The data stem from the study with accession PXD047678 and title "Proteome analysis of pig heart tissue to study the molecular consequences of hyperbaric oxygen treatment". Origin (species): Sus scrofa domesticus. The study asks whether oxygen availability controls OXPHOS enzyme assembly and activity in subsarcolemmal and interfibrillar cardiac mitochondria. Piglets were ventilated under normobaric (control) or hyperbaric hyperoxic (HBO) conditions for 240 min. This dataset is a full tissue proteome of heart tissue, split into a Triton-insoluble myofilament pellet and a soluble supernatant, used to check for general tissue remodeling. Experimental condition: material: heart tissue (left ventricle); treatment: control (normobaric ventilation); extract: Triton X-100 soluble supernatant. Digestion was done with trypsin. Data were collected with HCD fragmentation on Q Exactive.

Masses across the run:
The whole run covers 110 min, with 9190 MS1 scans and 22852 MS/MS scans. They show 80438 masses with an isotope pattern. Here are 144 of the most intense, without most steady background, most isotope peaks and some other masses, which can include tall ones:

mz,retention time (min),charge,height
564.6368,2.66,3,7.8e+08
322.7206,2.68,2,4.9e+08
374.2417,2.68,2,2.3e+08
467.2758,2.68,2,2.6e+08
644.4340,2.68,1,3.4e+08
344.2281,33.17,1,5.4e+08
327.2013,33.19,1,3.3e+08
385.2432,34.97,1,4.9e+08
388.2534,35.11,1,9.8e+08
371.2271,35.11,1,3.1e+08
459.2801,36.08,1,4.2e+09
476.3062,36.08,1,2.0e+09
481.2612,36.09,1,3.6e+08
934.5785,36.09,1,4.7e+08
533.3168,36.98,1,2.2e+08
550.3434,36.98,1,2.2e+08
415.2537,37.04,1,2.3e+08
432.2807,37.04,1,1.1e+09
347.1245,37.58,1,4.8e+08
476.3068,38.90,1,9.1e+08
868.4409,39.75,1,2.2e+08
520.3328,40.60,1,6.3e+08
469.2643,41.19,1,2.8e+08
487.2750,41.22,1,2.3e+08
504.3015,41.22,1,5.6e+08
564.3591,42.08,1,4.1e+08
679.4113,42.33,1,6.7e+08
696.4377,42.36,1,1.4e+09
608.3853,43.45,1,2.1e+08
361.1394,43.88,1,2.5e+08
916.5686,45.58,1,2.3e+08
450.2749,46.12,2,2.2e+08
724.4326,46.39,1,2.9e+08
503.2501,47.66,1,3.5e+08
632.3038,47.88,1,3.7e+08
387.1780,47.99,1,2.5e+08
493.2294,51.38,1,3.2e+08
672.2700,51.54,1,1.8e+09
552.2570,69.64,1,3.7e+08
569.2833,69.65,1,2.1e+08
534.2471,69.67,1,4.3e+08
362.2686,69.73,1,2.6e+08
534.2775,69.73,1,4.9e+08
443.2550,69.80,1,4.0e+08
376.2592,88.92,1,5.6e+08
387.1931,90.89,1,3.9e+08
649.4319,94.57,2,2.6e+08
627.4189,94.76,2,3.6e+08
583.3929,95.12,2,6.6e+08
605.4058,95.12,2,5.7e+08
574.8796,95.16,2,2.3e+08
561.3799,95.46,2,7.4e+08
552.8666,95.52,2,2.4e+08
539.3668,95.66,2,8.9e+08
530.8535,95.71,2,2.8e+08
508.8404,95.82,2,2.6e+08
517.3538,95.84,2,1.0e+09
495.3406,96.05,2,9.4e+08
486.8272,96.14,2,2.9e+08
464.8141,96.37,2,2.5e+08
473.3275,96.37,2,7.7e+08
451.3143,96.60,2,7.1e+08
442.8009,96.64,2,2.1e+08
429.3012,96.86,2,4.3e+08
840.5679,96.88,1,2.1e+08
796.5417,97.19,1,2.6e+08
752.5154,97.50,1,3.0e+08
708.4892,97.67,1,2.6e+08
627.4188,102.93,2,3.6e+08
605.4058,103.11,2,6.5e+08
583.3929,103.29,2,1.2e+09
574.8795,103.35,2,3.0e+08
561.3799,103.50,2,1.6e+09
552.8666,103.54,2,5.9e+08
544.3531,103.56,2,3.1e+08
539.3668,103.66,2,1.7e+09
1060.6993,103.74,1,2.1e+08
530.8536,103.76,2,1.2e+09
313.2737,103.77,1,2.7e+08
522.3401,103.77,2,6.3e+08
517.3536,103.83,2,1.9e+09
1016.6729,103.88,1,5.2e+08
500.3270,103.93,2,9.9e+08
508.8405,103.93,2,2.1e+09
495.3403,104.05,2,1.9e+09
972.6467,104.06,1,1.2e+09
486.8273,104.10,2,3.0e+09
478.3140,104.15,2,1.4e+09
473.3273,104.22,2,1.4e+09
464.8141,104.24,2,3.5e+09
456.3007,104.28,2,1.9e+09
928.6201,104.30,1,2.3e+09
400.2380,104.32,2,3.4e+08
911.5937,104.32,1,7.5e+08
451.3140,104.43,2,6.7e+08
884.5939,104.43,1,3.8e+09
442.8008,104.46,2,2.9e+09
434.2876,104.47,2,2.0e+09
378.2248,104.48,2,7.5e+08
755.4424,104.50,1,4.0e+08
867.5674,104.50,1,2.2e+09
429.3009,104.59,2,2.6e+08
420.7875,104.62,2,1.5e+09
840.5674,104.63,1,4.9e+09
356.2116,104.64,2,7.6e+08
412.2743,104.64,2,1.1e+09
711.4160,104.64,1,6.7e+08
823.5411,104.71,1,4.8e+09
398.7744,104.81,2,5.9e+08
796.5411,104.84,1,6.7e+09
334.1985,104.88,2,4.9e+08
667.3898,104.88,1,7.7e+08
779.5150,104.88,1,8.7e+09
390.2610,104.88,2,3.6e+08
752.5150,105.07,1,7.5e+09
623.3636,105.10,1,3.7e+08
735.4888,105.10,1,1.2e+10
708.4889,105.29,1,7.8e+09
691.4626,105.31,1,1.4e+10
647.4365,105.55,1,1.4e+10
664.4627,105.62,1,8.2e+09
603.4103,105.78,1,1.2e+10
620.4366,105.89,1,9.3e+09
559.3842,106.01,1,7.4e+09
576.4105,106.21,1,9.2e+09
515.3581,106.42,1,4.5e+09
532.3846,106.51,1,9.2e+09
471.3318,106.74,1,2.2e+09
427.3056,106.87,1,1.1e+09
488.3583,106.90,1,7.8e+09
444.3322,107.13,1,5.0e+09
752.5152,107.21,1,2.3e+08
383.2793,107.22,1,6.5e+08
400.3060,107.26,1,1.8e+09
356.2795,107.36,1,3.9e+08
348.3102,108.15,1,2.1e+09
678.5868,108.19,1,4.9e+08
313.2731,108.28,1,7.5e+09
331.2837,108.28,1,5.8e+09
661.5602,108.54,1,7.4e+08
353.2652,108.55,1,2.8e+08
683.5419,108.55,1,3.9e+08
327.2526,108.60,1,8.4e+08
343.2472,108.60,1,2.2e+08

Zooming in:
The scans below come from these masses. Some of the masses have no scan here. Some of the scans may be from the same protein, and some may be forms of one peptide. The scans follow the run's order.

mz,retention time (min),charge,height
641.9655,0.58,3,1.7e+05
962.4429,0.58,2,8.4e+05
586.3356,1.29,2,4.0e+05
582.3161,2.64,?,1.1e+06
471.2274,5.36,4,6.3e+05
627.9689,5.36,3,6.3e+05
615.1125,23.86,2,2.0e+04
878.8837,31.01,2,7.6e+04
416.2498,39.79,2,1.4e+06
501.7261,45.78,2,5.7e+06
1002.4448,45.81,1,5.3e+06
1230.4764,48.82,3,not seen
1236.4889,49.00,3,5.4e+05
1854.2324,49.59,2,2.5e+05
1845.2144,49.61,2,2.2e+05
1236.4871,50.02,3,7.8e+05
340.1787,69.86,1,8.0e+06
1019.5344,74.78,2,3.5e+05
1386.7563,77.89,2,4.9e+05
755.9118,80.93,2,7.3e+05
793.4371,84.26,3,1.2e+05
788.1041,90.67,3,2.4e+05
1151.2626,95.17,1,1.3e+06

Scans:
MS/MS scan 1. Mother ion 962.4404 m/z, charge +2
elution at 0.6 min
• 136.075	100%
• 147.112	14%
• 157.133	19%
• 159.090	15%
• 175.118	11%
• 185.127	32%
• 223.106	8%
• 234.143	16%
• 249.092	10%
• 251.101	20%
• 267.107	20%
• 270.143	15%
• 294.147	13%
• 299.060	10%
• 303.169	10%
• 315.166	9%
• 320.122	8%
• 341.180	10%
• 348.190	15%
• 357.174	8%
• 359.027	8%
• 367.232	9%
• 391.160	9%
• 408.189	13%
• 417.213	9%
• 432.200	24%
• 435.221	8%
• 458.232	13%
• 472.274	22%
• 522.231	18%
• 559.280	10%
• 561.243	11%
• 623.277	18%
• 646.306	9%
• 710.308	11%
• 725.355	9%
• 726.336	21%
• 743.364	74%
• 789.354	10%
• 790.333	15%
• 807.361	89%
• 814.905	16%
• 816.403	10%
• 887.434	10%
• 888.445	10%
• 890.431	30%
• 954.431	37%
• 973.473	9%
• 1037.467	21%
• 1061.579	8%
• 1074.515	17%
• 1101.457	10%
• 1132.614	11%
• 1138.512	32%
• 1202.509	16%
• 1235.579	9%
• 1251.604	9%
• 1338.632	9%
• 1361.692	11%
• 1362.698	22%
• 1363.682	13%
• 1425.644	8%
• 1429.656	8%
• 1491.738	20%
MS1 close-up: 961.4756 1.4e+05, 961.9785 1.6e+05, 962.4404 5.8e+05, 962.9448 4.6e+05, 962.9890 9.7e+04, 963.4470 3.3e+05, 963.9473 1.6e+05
Assignment: LAYSSSLTM(ox)FPSTNNM(ox)K (prob. 0.90)
From: NADH-ubiquinone oxidoreductase chain 2 (MT-ND2, O79875)
Peaks accounted for:
• 136.075	100% imm Y
• 147.112	14% y1
• 157.133	19% a2
• 159.090	15% ?
• 175.118	11% ?
• 185.127	32% b2
• 223.106	8% int(YS-CO)
• 234.143	16% ?
• 249.092	10% ?
• 251.101	20% int(YS)
• 267.107	20% ?
• 270.143	15% ?
• 294.147	13% y2
• 299.060	10% ?
• 303.169	10% ?
• 315.166	9% ?
• 320.122	8% ?
• 341.180	10% ?
• 348.190	15% b3
• 357.174	8% ?
• 359.027	8% ?
• 367.232	9% ?
• 391.160	9% y3-NH3
• 408.189	13% y3
• 417.213	9% b4-H2O
• 432.200	24% ?
• 435.221	8% b4
• 458.232	13% y4-CH4SO
• 472.274	22% ?
• 522.231	18% y4
• 559.280	10% y5-CH4SO
• 561.243	11% ?
• 623.277	18% y5
• 646.306	9% ?
• 710.308	11% y6
• 725.355	9% ?
• 726.336	21% ?
• 743.364	74% y7-CH4SO
• 789.354	10% y7-H2O
• 790.333	15% y7-NH3
• 807.361	89% y7
• 814.905	16% ?
• 816.403	10% ?
• 887.434	10% ?
• 888.445	10% ?
• 890.431	30% y8-CH4SO
• 954.431	37% y8
• 973.473	9% ?
• 1037.467	21% y9-CH4SO
• 1061.579	8% ?
• 1074.515	17% ?
• 1101.457	10% y9
• 1132.614	11% ?
• 1138.512	32% y10-CH4SO
• 1202.509	16% y10
• 1235.579	9% ?
• 1251.604	9% y11-CH4SO
• 1338.632	9% y12-CH4SO
• 1361.692	11% ?
• 1362.698	22% ?
• 1363.682	13% ?
• 1425.644	8% ?
• 1429.656	8% ?
• 1491.738	20% ?

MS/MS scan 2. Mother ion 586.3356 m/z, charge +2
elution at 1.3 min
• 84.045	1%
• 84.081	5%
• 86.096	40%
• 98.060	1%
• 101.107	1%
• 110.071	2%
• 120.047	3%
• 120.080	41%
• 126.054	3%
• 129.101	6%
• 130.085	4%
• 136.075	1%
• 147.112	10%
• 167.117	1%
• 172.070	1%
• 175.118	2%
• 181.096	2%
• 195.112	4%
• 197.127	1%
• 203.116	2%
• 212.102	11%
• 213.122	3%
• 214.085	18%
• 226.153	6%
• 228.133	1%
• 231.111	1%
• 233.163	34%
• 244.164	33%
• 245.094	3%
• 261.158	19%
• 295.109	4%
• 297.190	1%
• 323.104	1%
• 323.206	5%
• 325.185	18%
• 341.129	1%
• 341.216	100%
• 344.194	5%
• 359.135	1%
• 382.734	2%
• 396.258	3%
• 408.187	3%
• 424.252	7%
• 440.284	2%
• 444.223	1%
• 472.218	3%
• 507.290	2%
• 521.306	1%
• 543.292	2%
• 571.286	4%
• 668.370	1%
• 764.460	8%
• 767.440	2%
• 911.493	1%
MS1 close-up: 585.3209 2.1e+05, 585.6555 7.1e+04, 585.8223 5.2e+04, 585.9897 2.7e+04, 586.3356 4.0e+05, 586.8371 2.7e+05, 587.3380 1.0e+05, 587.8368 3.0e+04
Assignment: LFM(ox)PNLVPPK (prob. 0.90)
From: Troponin T, cardiac muscle (Tnnt2, H8WGD3)
Peaks accounted for:
• 84.045	1% ?
• 84.081	5% imm K-NH3
• 86.096	40% imm L/I
• 98.060	1% ?
• 101.107	1% imm K
• 110.071	2% ?
• 120.047	3% ?
• 120.080	41% imm F
• 126.054	3% ?
• 129.101	6% y1-H2O
• 130.085	4% y1-NH3
• 136.075	1% ?
• 147.112	10% y1
• 167.117	1% int(PP-CO)
• 172.070	1% ?
• 175.118	2% ?
• 181.096	2% ?
• 195.112	4% int(PP)
• 197.127	1% int(VP)
• 203.116	2% ?
• 212.102	11% int(PN)
• 213.122	3% ?
• 214.085	18% ?
• 226.153	6% y2-H2O
• 228.133	1% int(NL)
• 231.111	1% ?
• 233.163	34% a2
• 244.164	33% y2
• 245.094	3% int(M(ox)P)
• 261.158	19% b2
• 295.109	4% int(FM(ox))
• 297.190	1% ?
• 323.104	1% ?
• 323.206	5% y3-H2O
• 325.185	18% int(PNL)
• 341.129	1% ?
• 341.216	100% y3
• 344.194	5% b3-CH4SO
• 359.135	1% int(M(ox)PN)
• 382.734	2% y7++
• 396.258	3% ?
• 408.187	3% ?
• 424.252	7% int(PNLV)
• 440.284	2% y4
• 444.223	1% ?
• 472.218	3% int(M(ox)PNL)
• 507.290	2% ?
• 521.306	1% int(PNLVP)
• 543.292	2% ?
• 571.286	4% ?
• 668.370	1% b6-CH4SO
• 764.460	8% y7
• 767.440	2% b7-CH4SO
• 911.493	1% y8

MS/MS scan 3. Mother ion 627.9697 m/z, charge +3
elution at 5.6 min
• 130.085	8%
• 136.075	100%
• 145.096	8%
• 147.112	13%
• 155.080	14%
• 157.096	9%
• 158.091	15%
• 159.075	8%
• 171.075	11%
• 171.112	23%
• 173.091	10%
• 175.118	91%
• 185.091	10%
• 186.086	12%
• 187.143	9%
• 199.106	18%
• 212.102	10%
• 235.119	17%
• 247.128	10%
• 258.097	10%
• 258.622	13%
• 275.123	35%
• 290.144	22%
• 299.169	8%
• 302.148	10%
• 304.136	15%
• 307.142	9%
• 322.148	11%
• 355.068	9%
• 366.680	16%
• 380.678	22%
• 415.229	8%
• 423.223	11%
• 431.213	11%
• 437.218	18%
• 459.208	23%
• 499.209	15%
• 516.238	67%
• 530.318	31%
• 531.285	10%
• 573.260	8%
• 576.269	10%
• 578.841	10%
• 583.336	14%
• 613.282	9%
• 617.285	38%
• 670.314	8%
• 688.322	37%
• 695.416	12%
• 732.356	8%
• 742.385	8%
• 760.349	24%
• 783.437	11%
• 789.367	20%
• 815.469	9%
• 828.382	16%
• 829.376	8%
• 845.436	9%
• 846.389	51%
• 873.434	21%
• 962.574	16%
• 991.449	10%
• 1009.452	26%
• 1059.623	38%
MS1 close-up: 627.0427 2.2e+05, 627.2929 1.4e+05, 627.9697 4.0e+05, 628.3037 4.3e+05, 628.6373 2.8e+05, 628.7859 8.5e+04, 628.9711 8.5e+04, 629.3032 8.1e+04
Assignment: SPHHPGFLYGTATPEDR (prob. 0.99)
From: Sarcoglycan alpha (A0A8D2C9E5)
Peaks accounted for:
• 130.085	8% ?
• 136.075	100% imm Y
• 145.096	8% int(TA-CO)
• 147.112	13% ?
• 155.080	14% int(PG)
• 157.096	9% a2
• 158.091	15% y1-NH3
• 159.075	8% int(GT)
• 171.075	11% ?
• 171.112	23% int(TP-CO)
• 173.091	10% int(TA)
• 175.118	91% y1
• 185.091	10% b2
• 186.086	12% ?
• 187.143	9% ?
• 199.106	18% int(TP)
• 212.102	10% ?
• 235.119	17% int(PH)
• 247.128	10% int(HH-CO)
• 258.097	10% ?
• 258.622	13% y4++
• 275.123	35% int(HH)
• 290.144	22% y2
• 299.169	8% ?
• 302.148	10% int(PGF)
• 304.136	15% b3-H2O
• 307.142	9% b6++
• 322.148	11% b3
• 355.068	9% ?
• 366.680	16% ?
• 380.678	22% b7++
• 415.229	8% int(PGFL)
• 423.223	11% ?
• 431.213	11% a4
• 437.218	18% b8++
• 459.208	23% b4
• 499.209	15% y4-NH3
• 516.238	67% y4
• 530.318	31% ?
• 531.285	10% ?
• 573.260	8% ?
• 576.269	10% ?
• 578.841	10% ?
• 583.336	14% ?
• 613.282	9% b6
• 617.285	38% y5
• 670.314	8% y6-H2O
• 688.322	37% y6
• 695.416	12% ?
• 732.356	8% b14++
• 742.385	8% ?
• 760.349	24% b7
• 783.437	11% ?
• 789.367	20% y7
• 815.469	9% ?
• 828.382	16% y8-H2O
• 829.376	8% ?
• 845.436	9% a8
• 846.389	51% y8
• 873.434	21% b8
• 962.574	16% ?
• 991.449	10% y9-H2O
• 1009.452	26% y9
• 1059.623	38% ?

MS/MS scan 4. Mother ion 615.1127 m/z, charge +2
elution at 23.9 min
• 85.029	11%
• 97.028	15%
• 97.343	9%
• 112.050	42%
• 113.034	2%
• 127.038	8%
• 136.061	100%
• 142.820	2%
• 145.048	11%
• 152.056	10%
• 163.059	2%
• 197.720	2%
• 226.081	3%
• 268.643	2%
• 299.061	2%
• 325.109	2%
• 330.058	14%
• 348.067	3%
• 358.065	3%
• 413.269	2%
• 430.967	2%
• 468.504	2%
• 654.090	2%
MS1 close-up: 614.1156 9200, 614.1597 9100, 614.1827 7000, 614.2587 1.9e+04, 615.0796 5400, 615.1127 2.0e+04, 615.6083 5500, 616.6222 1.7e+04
Assignment: unknown

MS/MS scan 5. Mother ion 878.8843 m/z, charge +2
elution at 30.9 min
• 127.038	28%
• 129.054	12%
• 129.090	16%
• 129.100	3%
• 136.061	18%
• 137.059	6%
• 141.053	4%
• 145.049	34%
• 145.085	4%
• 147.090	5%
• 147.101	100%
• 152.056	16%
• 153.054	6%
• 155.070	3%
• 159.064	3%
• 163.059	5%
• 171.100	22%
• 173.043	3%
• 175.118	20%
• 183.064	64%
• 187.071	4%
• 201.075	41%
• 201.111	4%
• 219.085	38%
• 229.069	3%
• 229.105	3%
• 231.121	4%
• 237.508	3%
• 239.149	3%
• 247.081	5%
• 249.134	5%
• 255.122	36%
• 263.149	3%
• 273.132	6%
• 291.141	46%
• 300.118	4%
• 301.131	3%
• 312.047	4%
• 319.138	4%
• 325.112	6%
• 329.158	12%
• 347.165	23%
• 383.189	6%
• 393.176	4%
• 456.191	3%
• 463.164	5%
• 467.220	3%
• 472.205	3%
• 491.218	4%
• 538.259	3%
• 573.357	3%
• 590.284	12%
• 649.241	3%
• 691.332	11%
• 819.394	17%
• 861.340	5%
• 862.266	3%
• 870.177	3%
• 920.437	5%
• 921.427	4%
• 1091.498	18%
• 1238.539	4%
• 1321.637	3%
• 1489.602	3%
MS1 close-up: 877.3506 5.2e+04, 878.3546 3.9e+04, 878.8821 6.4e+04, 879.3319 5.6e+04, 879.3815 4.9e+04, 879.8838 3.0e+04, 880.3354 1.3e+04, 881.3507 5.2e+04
Assignment: GEQGFM(ox)GNTGATGSVGDR (prob. 0.99)
From: Collagen type IV alpha 2 chain (COL4A2, A0A8D0V5T4)
Peaks accounted for:
• 127.038	28% ?
• 129.054	12% ?
• 129.090	16% ?
• 129.100	3% ?
• 136.061	18% ?
• 137.059	6% ?
• 141.053	4% ?
• 145.049	34% ?
• 145.085	4% ?
• 147.090	5% ?
• 147.101	100% ?
• 152.056	16% ?
• 153.054	6% ?
• 155.070	3% ?
• 159.064	3% ?
• 163.059	5% ?
• 171.100	22% ?
• 173.043	3% ?
• 175.118	20% y1
• 183.064	64% ?
• 187.071	4% b2
• 201.075	41% ?
• 201.111	4% ?
• 219.085	38% ?
• 229.069	3% ?
• 229.105	3% ?
• 231.121	4% ?
• 237.508	3% ?
• 239.149	3% ?
• 247.081	5% ?
• 249.134	5% ?
• 255.122	36% ?
• 263.149	3% ?
• 273.132	6% ?
• 291.141	46% ?
• 300.118	4% ?
• 301.131	3% ?
• 312.047	4% ?
• 319.138	4% ?
• 325.112	6% ?
• 329.158	12% y3-H2O
• 347.165	23% y3
• 383.189	6% ?
• 393.176	4% ?
• 456.191	3% ?
• 463.164	5% ?
• 467.220	3% ?
• 472.205	3% ?
• 491.218	4% ?
• 538.259	3% ?
• 573.357	3% ?
• 590.284	12% y6
• 649.241	3% ?
• 691.332	11% y7
• 819.394	17% y9
• 861.340	5% ?
• 862.266	3% ?
• 870.177	3% ?
• 920.437	5% y10
• 921.427	4% ?
• 1091.498	18% y12
• 1238.539	4% y13
• 1321.637	3% ?
• 1489.602	3% ?

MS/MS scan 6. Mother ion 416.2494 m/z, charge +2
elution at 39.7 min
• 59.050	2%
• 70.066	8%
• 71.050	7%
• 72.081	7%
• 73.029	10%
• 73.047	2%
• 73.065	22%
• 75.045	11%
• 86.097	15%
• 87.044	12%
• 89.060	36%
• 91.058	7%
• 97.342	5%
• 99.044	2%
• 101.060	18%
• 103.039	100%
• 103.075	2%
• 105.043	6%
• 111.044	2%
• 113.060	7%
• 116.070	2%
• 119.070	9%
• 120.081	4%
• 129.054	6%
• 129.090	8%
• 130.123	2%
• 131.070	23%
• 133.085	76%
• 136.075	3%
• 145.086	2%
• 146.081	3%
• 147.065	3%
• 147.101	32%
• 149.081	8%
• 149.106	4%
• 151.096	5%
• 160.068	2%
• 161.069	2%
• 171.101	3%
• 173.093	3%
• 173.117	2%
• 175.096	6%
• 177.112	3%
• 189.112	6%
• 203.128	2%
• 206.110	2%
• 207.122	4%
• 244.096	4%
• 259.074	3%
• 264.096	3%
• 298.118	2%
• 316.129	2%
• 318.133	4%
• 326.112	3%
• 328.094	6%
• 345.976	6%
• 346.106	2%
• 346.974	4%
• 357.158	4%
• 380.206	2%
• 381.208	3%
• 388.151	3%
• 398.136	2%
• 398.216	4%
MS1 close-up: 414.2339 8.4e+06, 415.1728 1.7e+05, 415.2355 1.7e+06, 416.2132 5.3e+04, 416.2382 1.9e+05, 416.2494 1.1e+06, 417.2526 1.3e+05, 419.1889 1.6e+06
Assignment: unassigned

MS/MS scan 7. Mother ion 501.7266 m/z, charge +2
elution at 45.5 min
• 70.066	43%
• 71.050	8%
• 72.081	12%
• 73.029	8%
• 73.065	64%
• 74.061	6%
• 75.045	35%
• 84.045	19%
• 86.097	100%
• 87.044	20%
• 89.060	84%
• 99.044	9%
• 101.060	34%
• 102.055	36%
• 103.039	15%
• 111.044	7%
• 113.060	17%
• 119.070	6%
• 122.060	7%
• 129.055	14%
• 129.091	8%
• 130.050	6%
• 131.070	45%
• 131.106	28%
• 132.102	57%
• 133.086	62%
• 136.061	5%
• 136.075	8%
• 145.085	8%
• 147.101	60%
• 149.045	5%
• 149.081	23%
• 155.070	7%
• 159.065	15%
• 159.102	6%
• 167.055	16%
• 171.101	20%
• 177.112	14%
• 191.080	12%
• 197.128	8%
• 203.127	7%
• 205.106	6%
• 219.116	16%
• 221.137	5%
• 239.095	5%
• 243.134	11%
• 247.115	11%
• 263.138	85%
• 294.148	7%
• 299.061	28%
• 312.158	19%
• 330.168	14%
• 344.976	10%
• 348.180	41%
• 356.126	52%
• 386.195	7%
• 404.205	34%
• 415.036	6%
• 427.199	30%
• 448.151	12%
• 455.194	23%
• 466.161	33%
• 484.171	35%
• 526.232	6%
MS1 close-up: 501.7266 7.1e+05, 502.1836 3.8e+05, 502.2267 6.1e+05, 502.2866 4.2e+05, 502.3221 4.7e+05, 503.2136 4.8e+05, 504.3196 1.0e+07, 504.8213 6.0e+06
Assignment: (pyro)-QPM(ox)VADTEL (prob. 0.98)
From: CD34 molecule (CD34, A0A8D1HHP8)
Peaks accounted for:
• 70.066	43% imm P
• 71.050	8% ?
• 72.081	12% imm V
• 73.029	8% ?
• 73.065	64% ?
• 74.061	6% imm T
• 75.045	35% ?
• 84.045	19% a1
• 86.097	100% imm L/I
• 87.044	20% ?
• 89.060	84% ?
• 99.044	9% ?
• 101.060	34% ?
• 102.055	36% imm E
• 103.039	15% ?
• 111.044	7% ?
• 113.060	17% ?
• 119.070	6% ?
• 122.060	7% ?
• 129.055	14% ?
• 129.091	8% ?
• 130.050	6% ?
• 131.070	45% ?
• 131.106	28% ?
• 132.102	57% y1
• 133.086	62% ?
• 136.061	5% ?
• 136.075	8% ?
• 145.085	8% ?
• 147.101	60% ?
• 149.045	5% ?
• 149.081	23% ?
• 155.070	7% ?
• 159.065	15% ?
• 159.102	6% ?
• 167.055	16% ?
• 171.101	20% ?
• 177.112	14% ?
• 191.080	12% b2-H2O
• 197.128	8% ?
• 203.127	7% ?
• 205.106	6% ?
• 219.116	16% ?
• 221.137	5% ?
• 239.095	5% ?
• 243.134	11% y2-H2O
• 247.115	11% ?
• 263.138	85% ?
• 294.148	7% ?
• 299.061	28% ?
• 312.158	19% ?
• 330.168	14% ?
• 344.976	10% ?
• 348.180	41% ?
• 356.126	52% b3
• 386.195	7% ?
• 404.205	34% ?
• 415.036	6% ?
• 427.199	30% a4
• 448.151	12% ?
• 455.194	23% b4
• 466.161	33% ?
• 484.171	35% ?
• 526.232	6% b5

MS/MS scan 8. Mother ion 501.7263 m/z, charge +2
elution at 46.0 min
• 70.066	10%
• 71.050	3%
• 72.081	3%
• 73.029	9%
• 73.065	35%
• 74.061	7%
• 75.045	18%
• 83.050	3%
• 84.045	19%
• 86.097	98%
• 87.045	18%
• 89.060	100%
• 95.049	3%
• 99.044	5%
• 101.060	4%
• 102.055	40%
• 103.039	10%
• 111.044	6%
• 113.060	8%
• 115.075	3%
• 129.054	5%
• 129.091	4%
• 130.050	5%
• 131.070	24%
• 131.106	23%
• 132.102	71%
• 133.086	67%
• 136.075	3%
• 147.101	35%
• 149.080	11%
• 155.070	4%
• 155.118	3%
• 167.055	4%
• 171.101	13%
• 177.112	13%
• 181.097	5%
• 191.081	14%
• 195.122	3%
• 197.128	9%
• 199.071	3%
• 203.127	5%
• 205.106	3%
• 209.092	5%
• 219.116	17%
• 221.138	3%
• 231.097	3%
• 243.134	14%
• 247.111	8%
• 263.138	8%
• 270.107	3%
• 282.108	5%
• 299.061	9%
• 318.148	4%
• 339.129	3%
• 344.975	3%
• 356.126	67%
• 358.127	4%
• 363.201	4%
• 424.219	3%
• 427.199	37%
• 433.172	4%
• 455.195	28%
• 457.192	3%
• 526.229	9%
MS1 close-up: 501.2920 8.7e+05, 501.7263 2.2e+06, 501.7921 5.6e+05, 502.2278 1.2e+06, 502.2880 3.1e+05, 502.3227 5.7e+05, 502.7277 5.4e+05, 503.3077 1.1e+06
The same precursor as scan 7. The peaks in common include scan 7's b3, b4, b5 and y1.
Assignment: (pyro)-QPM(ox)VADTEL (prob. 0.98)
From: CD34 molecule (CD34, A0A8D1HHP8)
Peaks accounted for:
• 70.066	10% imm P
• 71.050	3% ?
• 72.081	3% imm V
• 73.029	9% ?
• 73.065	35% ?
• 74.061	7% imm T
• 75.045	18% ?
• 83.050	3% ?
• 84.045	19% a1
• 86.097	98% imm L/I
• 87.045	18% ?
• 89.060	100% ?
• 95.049	3% ?
• 99.044	5% ?
• 101.060	4% ?
• 102.055	40% imm E
• 103.039	10% ?
• 111.044	6% ?
• 113.060	8% ?
• 115.075	3% ?
• 129.054	5% ?
• 129.091	4% ?
• 130.050	5% ?
• 131.070	24% ?
• 131.106	23% ?
• 132.102	71% y1
• 133.086	67% ?
• 136.075	3% ?
• 147.101	35% ?
• 149.080	11% ?
• 155.070	4% ?
• 155.118	3% ?
• 167.055	4% ?
• 171.101	13% ?
• 177.112	13% ?
• 181.097	5% a2
• 191.081	14% b2-H2O
• 195.122	3% ?
• 197.128	9% ?
• 199.071	3% ?
• 203.127	5% ?
• 205.106	3% ?
• 209.092	5% b2
• 219.116	17% ?
• 221.138	3% ?
• 231.097	3% ?
• 243.134	14% y2-H2O
• 247.111	8% ?
• 263.138	8% ?
• 270.107	3% ?
• 282.108	5% ?
• 299.061	9% ?
• 318.148	4% int(M(ox)VA)
• 339.129	3% ?
• 344.975	3% ?
• 356.126	67% b3
• 358.127	4% ?
• 363.201	4% ?
• 424.219	3% ?
• 427.199	37% a4
• 433.172	4% int(M(ox)VAD)
• 455.195	28% b4
• 457.192	3% ?
• 526.229	9% b5

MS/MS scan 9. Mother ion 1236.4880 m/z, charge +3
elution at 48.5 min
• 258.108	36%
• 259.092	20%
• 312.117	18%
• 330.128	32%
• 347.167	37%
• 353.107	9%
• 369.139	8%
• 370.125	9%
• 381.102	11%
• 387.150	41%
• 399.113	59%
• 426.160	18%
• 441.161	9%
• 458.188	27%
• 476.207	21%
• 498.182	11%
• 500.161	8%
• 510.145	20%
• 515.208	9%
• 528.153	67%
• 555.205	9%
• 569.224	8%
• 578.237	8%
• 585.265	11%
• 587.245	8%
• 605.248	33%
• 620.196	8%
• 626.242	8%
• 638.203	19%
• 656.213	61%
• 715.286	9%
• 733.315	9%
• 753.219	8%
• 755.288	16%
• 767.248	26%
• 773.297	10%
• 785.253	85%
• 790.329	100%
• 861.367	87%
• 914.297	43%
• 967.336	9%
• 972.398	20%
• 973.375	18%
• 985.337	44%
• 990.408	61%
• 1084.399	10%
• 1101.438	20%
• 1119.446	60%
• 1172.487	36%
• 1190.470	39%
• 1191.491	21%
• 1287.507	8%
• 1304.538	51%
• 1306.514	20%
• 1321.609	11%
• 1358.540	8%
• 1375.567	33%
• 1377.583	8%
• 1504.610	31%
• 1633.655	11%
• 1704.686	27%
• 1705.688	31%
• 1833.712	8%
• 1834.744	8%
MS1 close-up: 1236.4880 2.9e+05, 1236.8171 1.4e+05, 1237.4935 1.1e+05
Assignment: QDGDEQEEAVEEEAGGEAEAEEANAEEAGQEEDGR via the M+1 peak (prob. 0.65); or Q(deam)DGDEQEEAVEEEAGGEAEAEEANAEEAGQEEDGR (prob. 0.20)
From: Troponin T, cardiac muscle (Tnnt2, H8WGD3)
Peaks accounted for (first sequence):
• 258.108	36% int(EQ)
• 259.092	20% int(EE)
• 312.117	18% int(EEA-H2O)
• 330.128	32% int(EEA)
• 347.167	37% y3
• 353.107	9% ?
• 369.139	8% ?
• 370.125	9% ?
• 381.102	11% ?
• 387.150	41% y7-NH3++
• 399.113	59% b4-NH3
• 426.160	18% ?
• 441.161	9% ?
• 458.188	27% int(QEEA)
• 476.207	21% y4
• 498.182	11% ?
• 500.161	8% ?
• 510.145	20% ?
• 515.208	9% ?
• 528.153	67% b5-NH3
• 555.205	9% ?
• 569.224	8% ?
• 578.237	8% ?
• 585.265	11% ?
• 587.245	8% y5-H2O
• 605.248	33% y5
• 620.196	8% ?
• 626.242	8% ?
• 638.203	19% ?
• 656.213	61% b6-NH3
• 715.286	9% ?
• 733.315	9% y6
• 753.219	8% ?
• 755.288	16% ?
• 767.248	26% ?
• 773.297	10% y7-NH3
• 785.253	85% b7-NH3
• 790.329	100% y7
• 861.367	87% y8
• 914.297	43% b8-NH3
• 967.336	9% ?
• 972.398	20% y9-H2O
• 973.375	18% y9-NH3
• 985.337	44% b9-NH3
• 990.408	61% y9
• 1084.399	10% b10-NH3
• 1101.438	20% b10
• 1119.446	60% y10
• 1172.487	36% y11-H2O
• 1190.470	39% y11
• 1191.491	21% ?
• 1287.507	8% y12-NH3
• 1304.538	51% y12
• 1306.514	20% ?
• 1321.609	11% ?
• 1358.540	8% y13-NH3
• 1375.567	33% y13
• 1377.583	8% ?
• 1504.610	31% y14
• 1633.655	11% y15
• 1704.686	27% y16
• 1705.688	31% y16 isotope
• 1833.712	8% y17
• 1834.744	8% ?

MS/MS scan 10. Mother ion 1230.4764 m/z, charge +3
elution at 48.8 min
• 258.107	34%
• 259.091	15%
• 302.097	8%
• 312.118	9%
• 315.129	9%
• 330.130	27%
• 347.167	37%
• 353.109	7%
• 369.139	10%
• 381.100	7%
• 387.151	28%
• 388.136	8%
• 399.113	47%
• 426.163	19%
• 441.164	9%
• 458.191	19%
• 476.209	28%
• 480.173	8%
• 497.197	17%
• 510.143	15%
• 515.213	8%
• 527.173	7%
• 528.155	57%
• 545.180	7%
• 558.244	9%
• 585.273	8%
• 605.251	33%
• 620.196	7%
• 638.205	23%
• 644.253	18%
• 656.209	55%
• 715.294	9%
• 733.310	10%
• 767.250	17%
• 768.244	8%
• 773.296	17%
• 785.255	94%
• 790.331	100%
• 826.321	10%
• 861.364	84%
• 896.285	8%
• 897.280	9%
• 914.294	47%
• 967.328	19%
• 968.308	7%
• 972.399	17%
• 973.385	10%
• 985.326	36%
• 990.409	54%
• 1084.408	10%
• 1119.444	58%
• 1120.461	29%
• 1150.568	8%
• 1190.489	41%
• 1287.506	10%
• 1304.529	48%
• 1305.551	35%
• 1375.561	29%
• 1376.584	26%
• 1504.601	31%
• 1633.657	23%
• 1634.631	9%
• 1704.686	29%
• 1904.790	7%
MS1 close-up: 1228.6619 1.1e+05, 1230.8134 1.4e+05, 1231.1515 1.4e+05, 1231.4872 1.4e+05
Assignment: (pyro)-QDGDEQEEAVEEEAGGEAEAEEANAEEAGQEEDGR (prob. 0.99)
From: Troponin T, cardiac muscle (Tnnt2, H8WGD3)
Peaks accounted for:
• 258.107	34% int(EQ)
• 259.091	15% int(EE)
• 302.097	8% int(GDE)
• 312.118	9% int(EEA-H2O)
• 315.129	9% int(EAN)
• 330.130	27% int(EEA)
• 347.167	37% y3
• 353.109	7% ?
• 369.139	10% ?
• 381.100	7% b4-H2O
• 387.151	28% y7-NH3++
• 388.136	8% int(EEE)
• 399.113	47% b4
• 426.163	19% ?
• 441.164	9% ?
• 458.191	19% y4-H2O
• 476.209	28% y4
• 480.173	8% ?
• 497.197	17% ?
• 510.143	15% b5-H2O
• 515.213	8% ?
• 527.173	7% ?
• 528.155	57% b5
• 545.180	7% ?
• 558.244	9% ?
• 585.273	8% ?
• 605.251	33% y5
• 620.196	7% ?
• 638.205	23% b6-H2O
• 644.253	18% y12-NH3++
• 656.209	55% b6
• 715.294	9% y6-H2O
• 733.310	10% y6
• 767.250	17% b7-H2O
• 768.244	8% ?
• 773.296	17% y7-NH3
• 785.255	94% b7
• 790.331	100% y7
• 826.321	10% ?
• 861.364	84% y8
• 896.285	8% b8-H2O
• 897.280	9% b8-NH3
• 914.294	47% b8
• 967.328	19% b9-H2O
• 968.308	7% b9-NH3
• 972.399	17% y9-H2O
• 973.385	10% y9-NH3
• 985.326	36% b9
• 990.409	54% y9
• 1084.408	10% b10
• 1119.444	58% y10
• 1120.461	29% ?
• 1150.568	8% ?
• 1190.489	41% y11
• 1287.506	10% y12-NH3
• 1304.529	48% y12
• 1305.551	35% ?
• 1375.561	29% y13
• 1376.584	26% ?
• 1504.601	31% y14
• 1633.657	23% y15
• 1634.631	9% ?
• 1704.686	29% y16
• 1904.790	7% y18

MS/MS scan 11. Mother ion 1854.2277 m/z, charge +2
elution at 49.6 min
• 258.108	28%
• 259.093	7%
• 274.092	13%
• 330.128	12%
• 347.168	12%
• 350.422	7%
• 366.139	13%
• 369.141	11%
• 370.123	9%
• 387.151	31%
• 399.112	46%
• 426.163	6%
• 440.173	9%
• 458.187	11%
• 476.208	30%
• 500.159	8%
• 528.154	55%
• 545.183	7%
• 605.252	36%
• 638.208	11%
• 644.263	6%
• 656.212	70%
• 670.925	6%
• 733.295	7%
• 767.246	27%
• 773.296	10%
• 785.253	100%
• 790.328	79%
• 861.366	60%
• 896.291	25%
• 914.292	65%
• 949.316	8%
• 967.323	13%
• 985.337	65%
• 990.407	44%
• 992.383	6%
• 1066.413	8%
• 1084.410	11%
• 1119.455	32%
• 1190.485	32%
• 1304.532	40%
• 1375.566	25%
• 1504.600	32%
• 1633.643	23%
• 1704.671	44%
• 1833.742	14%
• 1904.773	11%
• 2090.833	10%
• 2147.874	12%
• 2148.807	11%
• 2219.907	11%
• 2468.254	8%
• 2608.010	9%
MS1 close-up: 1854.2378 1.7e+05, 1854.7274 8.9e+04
Assignment: QDGDEQEEAVEEEAGGEAEAEEANAEEAGQEEDGR via the M+1 peak (prob. 0.90); or Q(deam)DGDEQEEAVEEEAGGEAEAEEANAEEAGQEEDGR (prob. 0.05)
From: Troponin T, cardiac muscle (Tnnt2, H8WGD3)
Peaks accounted for (first sequence):
• 258.108	28% int(EQ)
• 259.093	7% int(EE)
• 274.092	13% ?
• 330.128	12% int(EEA)
• 347.168	12% y3
• 350.422	7% ?
• 366.139	13% ?
• 369.141	11% int(EQE-H2O)
• 370.123	9% ?
• 387.151	31% int(EQE)
• 399.112	46% b4-NH3
• 426.163	6% ?
• 440.173	9% ?
• 458.187	11% int(QEEA)
• 476.208	30% y4
• 500.159	8% ?
• 528.154	55% b5-NH3
• 545.183	7% b5
• 605.252	36% y5
• 638.208	11% ?
• 644.263	6% ?
• 656.212	70% b6-NH3
• 670.925	6% ?
• 733.295	7% ?
• 767.246	27% ?
• 773.296	10% y7-NH3
• 785.253	100% b7-NH3
• 790.328	79% y7
• 861.366	60% y8
• 896.291	25% ?
• 914.292	65% b8-NH3
• 949.316	8% ?
• 967.323	13% ?
• 985.337	65% b9-NH3
• 990.407	44% y9
• 992.383	6% ?
• 1066.413	8% ?
• 1084.410	11% b10-NH3
• 1119.455	32% y10
• 1190.485	32% y11
• 1304.532	40% y12
• 1375.566	25% y13
• 1504.600	32% y14
• 1633.643	23% y15
• 1704.671	44% y16
• 1833.742	14% y17
• 1904.773	11% y18
• 2090.833	10% y20
• 2147.874	12% y21
• 2148.807	11% ?
• 2219.907	11% ?
• 2468.254	8% ?
• 2608.010	9% ?

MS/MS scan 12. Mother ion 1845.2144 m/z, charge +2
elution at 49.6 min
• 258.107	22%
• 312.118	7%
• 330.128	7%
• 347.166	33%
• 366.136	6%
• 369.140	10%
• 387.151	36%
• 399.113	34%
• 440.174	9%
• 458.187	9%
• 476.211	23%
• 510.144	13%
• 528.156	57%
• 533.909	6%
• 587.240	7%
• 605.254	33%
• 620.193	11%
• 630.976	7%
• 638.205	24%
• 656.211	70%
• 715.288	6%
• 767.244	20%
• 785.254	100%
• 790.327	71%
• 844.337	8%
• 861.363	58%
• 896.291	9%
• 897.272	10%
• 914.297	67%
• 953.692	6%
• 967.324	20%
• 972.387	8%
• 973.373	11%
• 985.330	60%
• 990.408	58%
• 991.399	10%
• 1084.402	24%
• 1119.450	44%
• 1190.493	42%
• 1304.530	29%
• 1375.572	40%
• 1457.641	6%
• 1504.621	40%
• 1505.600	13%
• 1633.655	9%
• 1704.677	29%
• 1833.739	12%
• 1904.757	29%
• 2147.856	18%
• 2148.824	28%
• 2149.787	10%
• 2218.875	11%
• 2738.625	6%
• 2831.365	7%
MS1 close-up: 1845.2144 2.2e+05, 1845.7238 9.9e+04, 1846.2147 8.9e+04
Same neutral mass as scan 10, in a different charge state. Shared peaks include scan 10's y10, y11, y12, y13, y14, y15, y16 and y18.
Assignment: (pyro)-QDGDEQEEAVEEEAGGEAEAEEANAEEAGQEEDGR (prob. 0.99)
From: Troponin T, cardiac muscle (Tnnt2, H8WGD3)
Peaks accounted for:
• 258.107	22% int(EQ)
• 312.118	7% int(EEA-H2O)
• 330.128	7% int(EEA)
• 347.166	33% y3
• 366.136	6% ?
• 369.140	10% int(EQE-H2O)
• 387.151	36% int(EQE)
• 399.113	34% b4
• 440.174	9% ?
• 458.187	9% int(QEEA)
• 476.211	23% y4
• 510.144	13% b5-H2O
• 528.156	57% b5
• 533.909	6% ?
• 587.240	7% y5-H2O
• 605.254	33% y5
• 620.193	11% ?
• 630.976	7% ?
• 638.205	24% b6-H2O
• 656.211	70% b6
• 715.288	6% y6-H2O
• 767.244	20% b7-H2O
• 785.254	100% b7
• 790.327	71% y7
• 844.337	8% y8-NH3
• 861.363	58% y8
• 896.291	9% b8-H2O
• 897.272	10% b8-NH3
• 914.297	67% b8
• 953.692	6% ?
• 967.324	20% b9-H2O
• 972.387	8% y9-H2O
• 973.373	11% y9-NH3
• 985.330	60% b9
• 990.408	58% y9
• 991.399	10% ?
• 1084.402	24% b10
• 1119.450	44% y10
• 1190.493	42% y11
• 1304.530	29% y12
• 1375.572	40% y13
• 1457.641	6% ?
• 1504.621	40% y14
• 1505.600	13% ?
• 1633.655	9% y15
• 1704.677	29% y16
• 1833.739	12% y17
• 1904.757	29% y18
• 2147.856	18% y21
• 2148.824	28% ?
• 2149.787	10% ?
• 2218.875	11% y22
• 2738.625	6% ?
• 2831.365	7% ?

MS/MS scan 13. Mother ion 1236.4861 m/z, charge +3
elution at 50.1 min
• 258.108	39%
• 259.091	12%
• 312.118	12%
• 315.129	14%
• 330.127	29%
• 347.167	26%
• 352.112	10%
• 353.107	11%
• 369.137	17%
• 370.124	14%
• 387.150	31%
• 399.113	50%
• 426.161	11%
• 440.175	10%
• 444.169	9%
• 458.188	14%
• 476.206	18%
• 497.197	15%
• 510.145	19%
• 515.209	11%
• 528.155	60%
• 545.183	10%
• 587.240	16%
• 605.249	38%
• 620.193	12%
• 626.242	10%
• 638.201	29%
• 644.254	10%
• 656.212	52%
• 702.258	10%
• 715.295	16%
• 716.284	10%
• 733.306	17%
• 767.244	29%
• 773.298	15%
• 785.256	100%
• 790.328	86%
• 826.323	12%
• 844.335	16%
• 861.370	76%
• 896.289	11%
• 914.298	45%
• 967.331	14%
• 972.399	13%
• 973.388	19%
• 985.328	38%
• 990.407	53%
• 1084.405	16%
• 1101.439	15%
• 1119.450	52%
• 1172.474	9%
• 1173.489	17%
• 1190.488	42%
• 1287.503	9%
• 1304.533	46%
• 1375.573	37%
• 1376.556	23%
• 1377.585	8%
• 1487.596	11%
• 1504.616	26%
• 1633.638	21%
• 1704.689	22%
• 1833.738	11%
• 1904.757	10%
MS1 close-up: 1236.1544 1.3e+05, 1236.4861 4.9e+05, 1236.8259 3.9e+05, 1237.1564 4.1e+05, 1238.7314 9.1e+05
Assignment: QDGDEQEEAVEEEAGGEAEAEEANAEEAGQEEDGR via the M+1 peak (prob. 0.80); or Q(deam)DGDEQEEAVEEEAGGEAEAEEANAEEAGQEEDGR (prob. 0.15)
From: Troponin T, cardiac muscle (Tnnt2, H8WGD3)
Peaks accounted for (first sequence):
• 258.108	39% int(EQ)
• 259.091	12% int(EE)
• 312.118	12% int(EEA-H2O)
• 315.129	14% int(EAN)
• 330.127	29% int(EEA)
• 347.167	26% y3
• 352.112	10% ?
• 353.107	11% ?
• 369.137	17% ?
• 370.124	14% ?
• 387.150	31% y7-NH3++
• 399.113	50% b4-NH3
• 426.161	11% ?
• 440.175	10% ?
• 444.169	9% int(EEAN)
• 458.188	14% int(QEEA)
• 476.206	18% y4
• 497.197	15% ?
• 510.145	19% ?
• 515.209	11% ?
• 528.155	60% b5-NH3
• 545.183	10% b5
• 587.240	16% y5-H2O
• 605.249	38% y5
• 620.193	12% ?
• 626.242	10% ?
• 638.201	29% ?
• 644.254	10% y12-NH3++
• 656.212	52% b6-NH3
• 702.258	10% ?
• 715.295	16% y6-H2O
• 716.284	10% y6-NH3
• 733.306	17% y6
• 767.244	29% ?
• 773.298	15% y7-NH3
• 785.256	100% b7-NH3
• 790.328	86% y7
• 826.323	12% ?
• 844.335	16% y8-NH3
• 861.370	76% y8
• 896.289	11% ?
• 914.298	45% b8-NH3
• 967.331	14% ?
• 972.399	13% y9-H2O
• 973.388	19% y9-NH3
• 985.328	38% b9-NH3
• 990.407	53% y9
• 1084.405	16% b10-NH3
• 1101.439	15% b10
• 1119.450	52% y10
• 1172.474	9% y11-H2O
• 1173.489	17% ?
• 1190.488	42% y11
• 1287.503	9% y12-NH3
• 1304.533	46% y12
• 1375.573	37% y13
• 1376.556	23% ?
• 1377.585	8% ?
• 1487.596	11% y14-NH3
• 1504.616	26% y14
• 1633.638	21% y15
• 1704.689	22% y16
• 1833.738	11% y17
• 1904.757	10% y18

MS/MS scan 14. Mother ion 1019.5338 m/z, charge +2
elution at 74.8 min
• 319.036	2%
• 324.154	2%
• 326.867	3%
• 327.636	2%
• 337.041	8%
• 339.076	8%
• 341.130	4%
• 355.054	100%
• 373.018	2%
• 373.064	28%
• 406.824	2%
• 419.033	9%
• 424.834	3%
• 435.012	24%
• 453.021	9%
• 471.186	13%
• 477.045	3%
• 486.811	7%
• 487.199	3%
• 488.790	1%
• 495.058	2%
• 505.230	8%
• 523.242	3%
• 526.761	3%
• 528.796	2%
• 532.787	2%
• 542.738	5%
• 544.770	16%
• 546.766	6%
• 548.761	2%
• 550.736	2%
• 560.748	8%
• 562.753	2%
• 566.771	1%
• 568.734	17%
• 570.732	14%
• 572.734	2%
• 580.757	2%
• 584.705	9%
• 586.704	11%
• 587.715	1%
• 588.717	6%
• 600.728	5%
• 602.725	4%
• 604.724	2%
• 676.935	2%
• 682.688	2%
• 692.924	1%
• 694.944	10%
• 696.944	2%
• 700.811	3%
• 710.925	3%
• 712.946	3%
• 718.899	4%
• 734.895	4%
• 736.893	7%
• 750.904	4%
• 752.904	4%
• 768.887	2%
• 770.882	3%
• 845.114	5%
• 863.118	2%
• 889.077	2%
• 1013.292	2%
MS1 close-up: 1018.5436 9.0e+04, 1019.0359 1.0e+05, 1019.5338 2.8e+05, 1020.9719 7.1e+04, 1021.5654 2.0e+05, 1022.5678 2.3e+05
Assignment: unknown

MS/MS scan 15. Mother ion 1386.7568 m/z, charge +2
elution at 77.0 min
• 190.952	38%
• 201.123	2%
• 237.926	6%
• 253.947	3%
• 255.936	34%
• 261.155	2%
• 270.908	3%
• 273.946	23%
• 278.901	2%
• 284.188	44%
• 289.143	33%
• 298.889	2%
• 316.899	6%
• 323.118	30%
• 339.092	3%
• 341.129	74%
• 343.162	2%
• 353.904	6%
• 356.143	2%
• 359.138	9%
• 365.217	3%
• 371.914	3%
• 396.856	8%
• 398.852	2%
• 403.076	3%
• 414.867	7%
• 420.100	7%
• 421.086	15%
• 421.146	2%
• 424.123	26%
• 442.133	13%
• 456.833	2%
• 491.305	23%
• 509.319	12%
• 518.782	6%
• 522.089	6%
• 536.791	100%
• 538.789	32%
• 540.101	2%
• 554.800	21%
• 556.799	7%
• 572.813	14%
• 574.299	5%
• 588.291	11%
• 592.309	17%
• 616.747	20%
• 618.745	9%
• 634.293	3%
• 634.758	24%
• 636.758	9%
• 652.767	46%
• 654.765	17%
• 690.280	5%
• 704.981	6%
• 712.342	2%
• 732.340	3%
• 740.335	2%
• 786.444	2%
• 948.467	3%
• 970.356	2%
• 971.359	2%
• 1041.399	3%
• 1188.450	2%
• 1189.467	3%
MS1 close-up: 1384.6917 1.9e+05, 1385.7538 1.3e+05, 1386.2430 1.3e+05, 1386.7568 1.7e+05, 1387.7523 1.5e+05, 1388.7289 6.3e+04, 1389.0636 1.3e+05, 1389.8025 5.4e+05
Assignment: no confident match

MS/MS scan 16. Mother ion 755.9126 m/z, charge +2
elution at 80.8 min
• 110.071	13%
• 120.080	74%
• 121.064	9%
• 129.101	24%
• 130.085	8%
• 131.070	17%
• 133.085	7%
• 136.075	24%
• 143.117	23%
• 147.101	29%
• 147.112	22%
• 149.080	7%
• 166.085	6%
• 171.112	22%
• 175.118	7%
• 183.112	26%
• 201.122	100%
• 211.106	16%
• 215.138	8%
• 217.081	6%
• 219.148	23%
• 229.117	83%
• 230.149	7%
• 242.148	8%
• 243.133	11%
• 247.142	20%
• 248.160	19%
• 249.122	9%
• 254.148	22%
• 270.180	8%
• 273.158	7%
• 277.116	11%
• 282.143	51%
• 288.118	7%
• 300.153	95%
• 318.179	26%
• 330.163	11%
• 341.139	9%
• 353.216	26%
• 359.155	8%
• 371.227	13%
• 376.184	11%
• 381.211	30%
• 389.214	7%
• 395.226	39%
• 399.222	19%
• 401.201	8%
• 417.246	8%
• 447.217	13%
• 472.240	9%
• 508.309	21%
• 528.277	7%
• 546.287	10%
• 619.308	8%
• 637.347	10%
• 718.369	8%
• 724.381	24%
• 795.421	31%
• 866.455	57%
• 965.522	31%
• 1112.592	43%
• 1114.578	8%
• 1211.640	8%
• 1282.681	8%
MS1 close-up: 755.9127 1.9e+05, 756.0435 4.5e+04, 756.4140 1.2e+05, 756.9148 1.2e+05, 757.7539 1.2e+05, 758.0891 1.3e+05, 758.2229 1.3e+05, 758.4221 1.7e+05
Assignment: EVAVFVAASELFTK (prob. 0.99)
From: hydroxymethylglutaryl-CoA lyase (HMGCL, I3LIL5)
Peaks accounted for:
• 110.071	13% ?
• 120.080	74% imm F
• 121.064	9% ?
• 129.101	24% y1-H2O
• 130.085	8% y1-NH3
• 131.070	17% ?
• 133.085	7% ?
• 136.075	24% ?
• 143.117	23% int(VA-CO)
• 147.101	29% ?
• 147.112	22% y1
• 149.080	7% ?
• 166.085	6% ?
• 171.112	22% int(VA)
• 175.118	7% ?
• 183.112	26% ?
• 201.122	100% a2
• 211.106	16% b2-H2O
• 215.138	8% int(EL-CO)
• 217.081	6% int(SE)
• 219.148	23% int(VF-CO)
• 229.117	83% b2
• 230.149	7% y2-H2O
• 242.148	8% int(VAA)
• 243.133	11% int(EL)
• 247.142	20% int(VF)
• 248.160	19% y2
• 249.122	9% int(FT)
• 254.148	22% ?
• 270.180	8% int(VAV)
• 273.158	7% ?
• 277.116	11% ?
• 282.143	51% b3-H2O
• 288.118	7% int(ASE)
• 300.153	95% b3
• 318.179	26% int(AVF)
• 330.163	11% int(SEL)
• 341.139	9% ?
• 353.216	26% ?
• 359.155	8% int(AASE)
• 371.227	13% a4
• 376.184	11% ?
• 381.211	30% b4-H2O
• 389.214	7% int(FVAA)
• 395.226	39% y3
• 399.222	19% b4
• 401.201	8% int(ASEL)
• 417.246	8% int(VAVF)
• 447.217	13% ?
• 472.240	9% ?
• 508.309	21% y4
• 528.277	7% b5-H2O
• 546.287	10% b5
• 619.308	8% ?
• 637.347	10% y5
• 718.369	8% ?
• 724.381	24% y6
• 795.421	31% y7
• 866.455	57% y8
• 965.522	31% y9
• 1112.592	43% y10
• 1114.578	8% ?
• 1211.640	8% ?
• 1282.681	8% y12

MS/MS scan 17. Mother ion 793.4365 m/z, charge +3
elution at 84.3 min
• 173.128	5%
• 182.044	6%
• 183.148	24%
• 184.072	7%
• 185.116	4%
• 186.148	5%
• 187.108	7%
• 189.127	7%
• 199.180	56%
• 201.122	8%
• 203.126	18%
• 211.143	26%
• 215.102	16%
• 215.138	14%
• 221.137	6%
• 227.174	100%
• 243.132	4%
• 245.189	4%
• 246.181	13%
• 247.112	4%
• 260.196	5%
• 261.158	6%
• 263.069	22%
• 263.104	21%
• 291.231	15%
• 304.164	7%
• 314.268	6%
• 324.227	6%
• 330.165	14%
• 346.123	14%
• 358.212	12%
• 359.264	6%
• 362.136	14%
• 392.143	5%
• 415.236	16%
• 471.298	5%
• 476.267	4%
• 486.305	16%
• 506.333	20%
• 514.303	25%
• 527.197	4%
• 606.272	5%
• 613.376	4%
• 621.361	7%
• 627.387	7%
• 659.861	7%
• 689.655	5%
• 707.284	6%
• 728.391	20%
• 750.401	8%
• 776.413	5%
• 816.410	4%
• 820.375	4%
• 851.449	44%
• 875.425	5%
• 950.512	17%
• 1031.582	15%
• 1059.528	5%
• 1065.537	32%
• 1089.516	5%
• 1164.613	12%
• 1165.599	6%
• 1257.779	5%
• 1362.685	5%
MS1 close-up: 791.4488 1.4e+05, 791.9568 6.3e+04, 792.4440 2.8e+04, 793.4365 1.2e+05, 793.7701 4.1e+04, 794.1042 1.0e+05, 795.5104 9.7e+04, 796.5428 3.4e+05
Assignment: LLLPLFGVVDM(ox)VDVTEDFLVK (prob. 0.99)
From: N-terminal Xaa-Pro-Lys N-methyltransferase 1 (NTMT1, A0A4X1TKX4)
Peaks accounted for:
• 173.128	5% ?
• 182.044	6% ?
• 183.148	24% ?
• 184.072	7% ?
• 185.116	4% ?
• 186.148	5% ?
• 187.108	7% ?
• 189.127	7% ?
• 199.180	56% a2
• 201.122	8% ?
• 203.126	18% ?
• 211.143	26% ?
• 215.102	16% ?
• 215.138	14% ?
• 221.137	6% ?
• 227.174	100% b2
• 243.132	4% ?
• 245.189	4% ?
• 246.181	13% y2
• 247.112	4% ?
• 260.196	5% ?
• 261.158	6% ?
• 263.069	22% ?
• 263.104	21% ?
• 291.231	15% ?
• 304.164	7% int(FGV)
• 314.268	6% ?
• 324.227	6% int(LLP)
• 330.165	14% int(VTE)
• 346.123	14% int(TED)
• 358.212	12% int(PLF)
• 359.264	6% y3
• 362.136	14% int(VDM(ox))
• 392.143	5% int(EDF)
• 415.236	16% int(PLFG)
• 471.298	5% int(LPLF)
• 476.267	4% ?
• 486.305	16% ?
• 506.333	20% y4
• 514.303	25% int(PLFGV)
• 527.197	4% ?
• 606.272	5% ?
• 613.376	4% ?
• 621.361	7% y5
• 627.387	7% ?
• 659.861	7% ?
• 689.655	5% ?
• 707.284	6% ?
• 728.391	20% ?
• 750.401	8% y6
• 776.413	5% ?
• 816.410	4% ?
• 820.375	4% ?
• 851.449	44% y7
• 875.425	5% ?
• 950.512	17% y8
• 1031.582	15% ?
• 1059.528	5% ?
• 1065.537	32% y9
• 1089.516	5% ?
• 1164.613	12% y10
• 1165.599	6% ?
• 1257.779	5% ?
• 1362.685	5% ?

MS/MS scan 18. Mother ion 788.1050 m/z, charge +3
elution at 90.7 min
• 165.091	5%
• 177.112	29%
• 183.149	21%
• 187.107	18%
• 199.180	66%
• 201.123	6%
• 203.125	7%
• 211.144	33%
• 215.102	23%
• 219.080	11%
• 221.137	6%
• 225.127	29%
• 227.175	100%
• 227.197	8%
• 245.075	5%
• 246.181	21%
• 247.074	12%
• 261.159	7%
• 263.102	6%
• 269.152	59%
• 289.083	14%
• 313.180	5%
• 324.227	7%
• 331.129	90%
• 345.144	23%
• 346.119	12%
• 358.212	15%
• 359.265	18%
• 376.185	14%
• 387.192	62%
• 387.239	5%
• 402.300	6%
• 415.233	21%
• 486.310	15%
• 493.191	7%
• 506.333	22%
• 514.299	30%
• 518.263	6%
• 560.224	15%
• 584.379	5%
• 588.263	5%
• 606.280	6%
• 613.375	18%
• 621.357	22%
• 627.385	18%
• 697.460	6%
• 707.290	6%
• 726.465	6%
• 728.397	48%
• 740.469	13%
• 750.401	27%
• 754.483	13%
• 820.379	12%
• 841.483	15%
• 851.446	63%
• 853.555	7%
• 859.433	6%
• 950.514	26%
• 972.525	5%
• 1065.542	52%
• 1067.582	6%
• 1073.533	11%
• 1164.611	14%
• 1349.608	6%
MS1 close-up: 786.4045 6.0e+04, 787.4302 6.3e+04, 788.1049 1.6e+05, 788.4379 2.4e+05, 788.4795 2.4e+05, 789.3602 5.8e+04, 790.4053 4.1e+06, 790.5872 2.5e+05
Compared with scan 17, the neutral mass is about 15.99 Da lighter. The peaks in common include that scan's y3, y4, y5, y6, y7, y8, y9 and y10.
Assignment: LLLPLFGVVDMVDVTEDFLVK (prob. 0.99)
From: N-terminal Xaa-Pro-Lys N-methyltransferase 1 (NTMT1, A0A4X1TKX4)
Peaks accounted for:
• 165.091	5% ?
• 177.112	29% ?
• 183.149	21% ?
• 187.107	18% ?
• 199.180	66% a2
• 201.123	6% ?
• 203.125	7% ?
• 211.144	33% ?
• 215.102	23% ?
• 219.080	11% ?
• 221.137	6% ?
• 225.127	29% ?
• 227.175	100% b2
• 227.197	8% ?
• 245.075	5% ?
• 246.181	21% y2
• 247.074	12% ?
• 261.159	7% ?
• 263.102	6% ?
• 269.152	59% ?
• 289.083	14% ?
• 313.180	5% ?
• 324.227	7% int(LLP)
• 331.129	90% ?
• 345.144	23% ?
• 346.119	12% ?
• 358.212	15% int(PLF)
• 359.265	18% y3
• 376.185	14% int(DFL)
• 387.192	62% ?
• 387.239	5% ?
• 402.300	6% ?
• 415.233	21% int(PLFG)
• 486.310	15% ?
• 493.191	7% int(TEDF)
• 506.333	22% y4
• 514.299	30% int(PLFGV)
• 518.263	6% ?
• 560.224	15% ?
• 584.379	5% ?
• 588.263	5% ?
• 606.280	6% ?
• 613.375	18% ?
• 621.357	22% y5
• 627.385	18% ?
• 697.460	6% b6
• 707.290	6% ?
• 726.465	6% ?
• 728.397	48% ?
• 740.469	13% ?
• 750.401	27% y6
• 754.483	13% b7
• 820.379	12% ?
• 841.483	15% ?
• 851.446	63% y7
• 853.555	7% b8
• 859.433	6% ?
• 950.514	26% y8
• 972.525	5% ?
• 1065.542	52% y9
• 1067.582	6% ?
• 1073.533	11% ?
• 1164.611	14% y10
• 1349.608	6% ?

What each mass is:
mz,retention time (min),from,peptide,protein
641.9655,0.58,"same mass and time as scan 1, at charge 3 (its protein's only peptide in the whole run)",LAYSSSLTM(ox)FPSTNNM(ox)K,MT-ND2 (rests on one peptide)
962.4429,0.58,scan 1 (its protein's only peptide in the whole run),LAYSSSLTM(ox)FPSTNNM(ox)K,MT-ND2 (rests on one peptide)
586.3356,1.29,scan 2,LFM(ox)PNLVPPK,Tnnt2
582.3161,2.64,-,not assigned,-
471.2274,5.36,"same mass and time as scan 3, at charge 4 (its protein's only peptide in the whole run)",SPHHPGFLYGTATPEDR,Sarcoglycan alpha (A0A8D2C9E5) (rests on one peptide)
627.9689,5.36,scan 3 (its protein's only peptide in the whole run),SPHHPGFLYGTATPEDR,Sarcoglycan alpha (A0A8D2C9E5) (rests on one peptide)
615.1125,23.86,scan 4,not assigned,-
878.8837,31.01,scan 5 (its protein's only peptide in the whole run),GEQGFM(ox)GNTGATGSVGDR,COL4A2 (rests on one peptide)
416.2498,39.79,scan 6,not assigned,-
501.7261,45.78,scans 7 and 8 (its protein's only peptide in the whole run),(pyro)-QPM(ox)VADTEL,CD34 (rests on one peptide)
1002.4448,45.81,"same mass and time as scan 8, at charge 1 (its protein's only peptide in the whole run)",(pyro)-QPM(ox)VADTEL,CD34 (rests on one peptide)
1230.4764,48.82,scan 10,(pyro)-QDGDEQEEAVEEEAGGEAEAEEANAEEAGQEEDGR,Tnnt2
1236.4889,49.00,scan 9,QDGDEQEEAVEEEAGGEAEAEEANAEEAGQEEDGR via the M+1 peak (uncertain),Tnnt2
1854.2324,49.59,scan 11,QDGDEQEEAVEEEAGGEAEAEEANAEEAGQEEDGR via the M+1 peak,Tnnt2
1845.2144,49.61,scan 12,(pyro)-QDGDEQEEAVEEEAGGEAEAEEANAEEAGQEEDGR,Tnnt2
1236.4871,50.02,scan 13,QDGDEQEEAVEEEAGGEAEAEEANAEEAGQEEDGR via the M+1 peak (uncertain),Tnnt2
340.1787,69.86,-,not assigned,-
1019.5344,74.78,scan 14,not assigned,-
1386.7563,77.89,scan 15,not assigned,-
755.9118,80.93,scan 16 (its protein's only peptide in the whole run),EVAVFVAASELFTK,HMGCL (rests on one peptide)
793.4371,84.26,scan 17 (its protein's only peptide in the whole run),LLLPLFGVVDM(ox)VDVTEDFLVK,NTMT1 (rests on one peptide)
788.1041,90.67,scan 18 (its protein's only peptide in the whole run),LLLPLFGVVDMVDVTEDFLVK,NTMT1 (rests on one peptide)
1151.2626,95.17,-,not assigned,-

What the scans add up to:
- Scans 2, 9, 10, 11, 12 and 13: 2 peptides of Troponin T, cardiac muscle (Tnnt2, H8WGD3). These scans cover residues 29-63 and 79-88 of its 297 residues.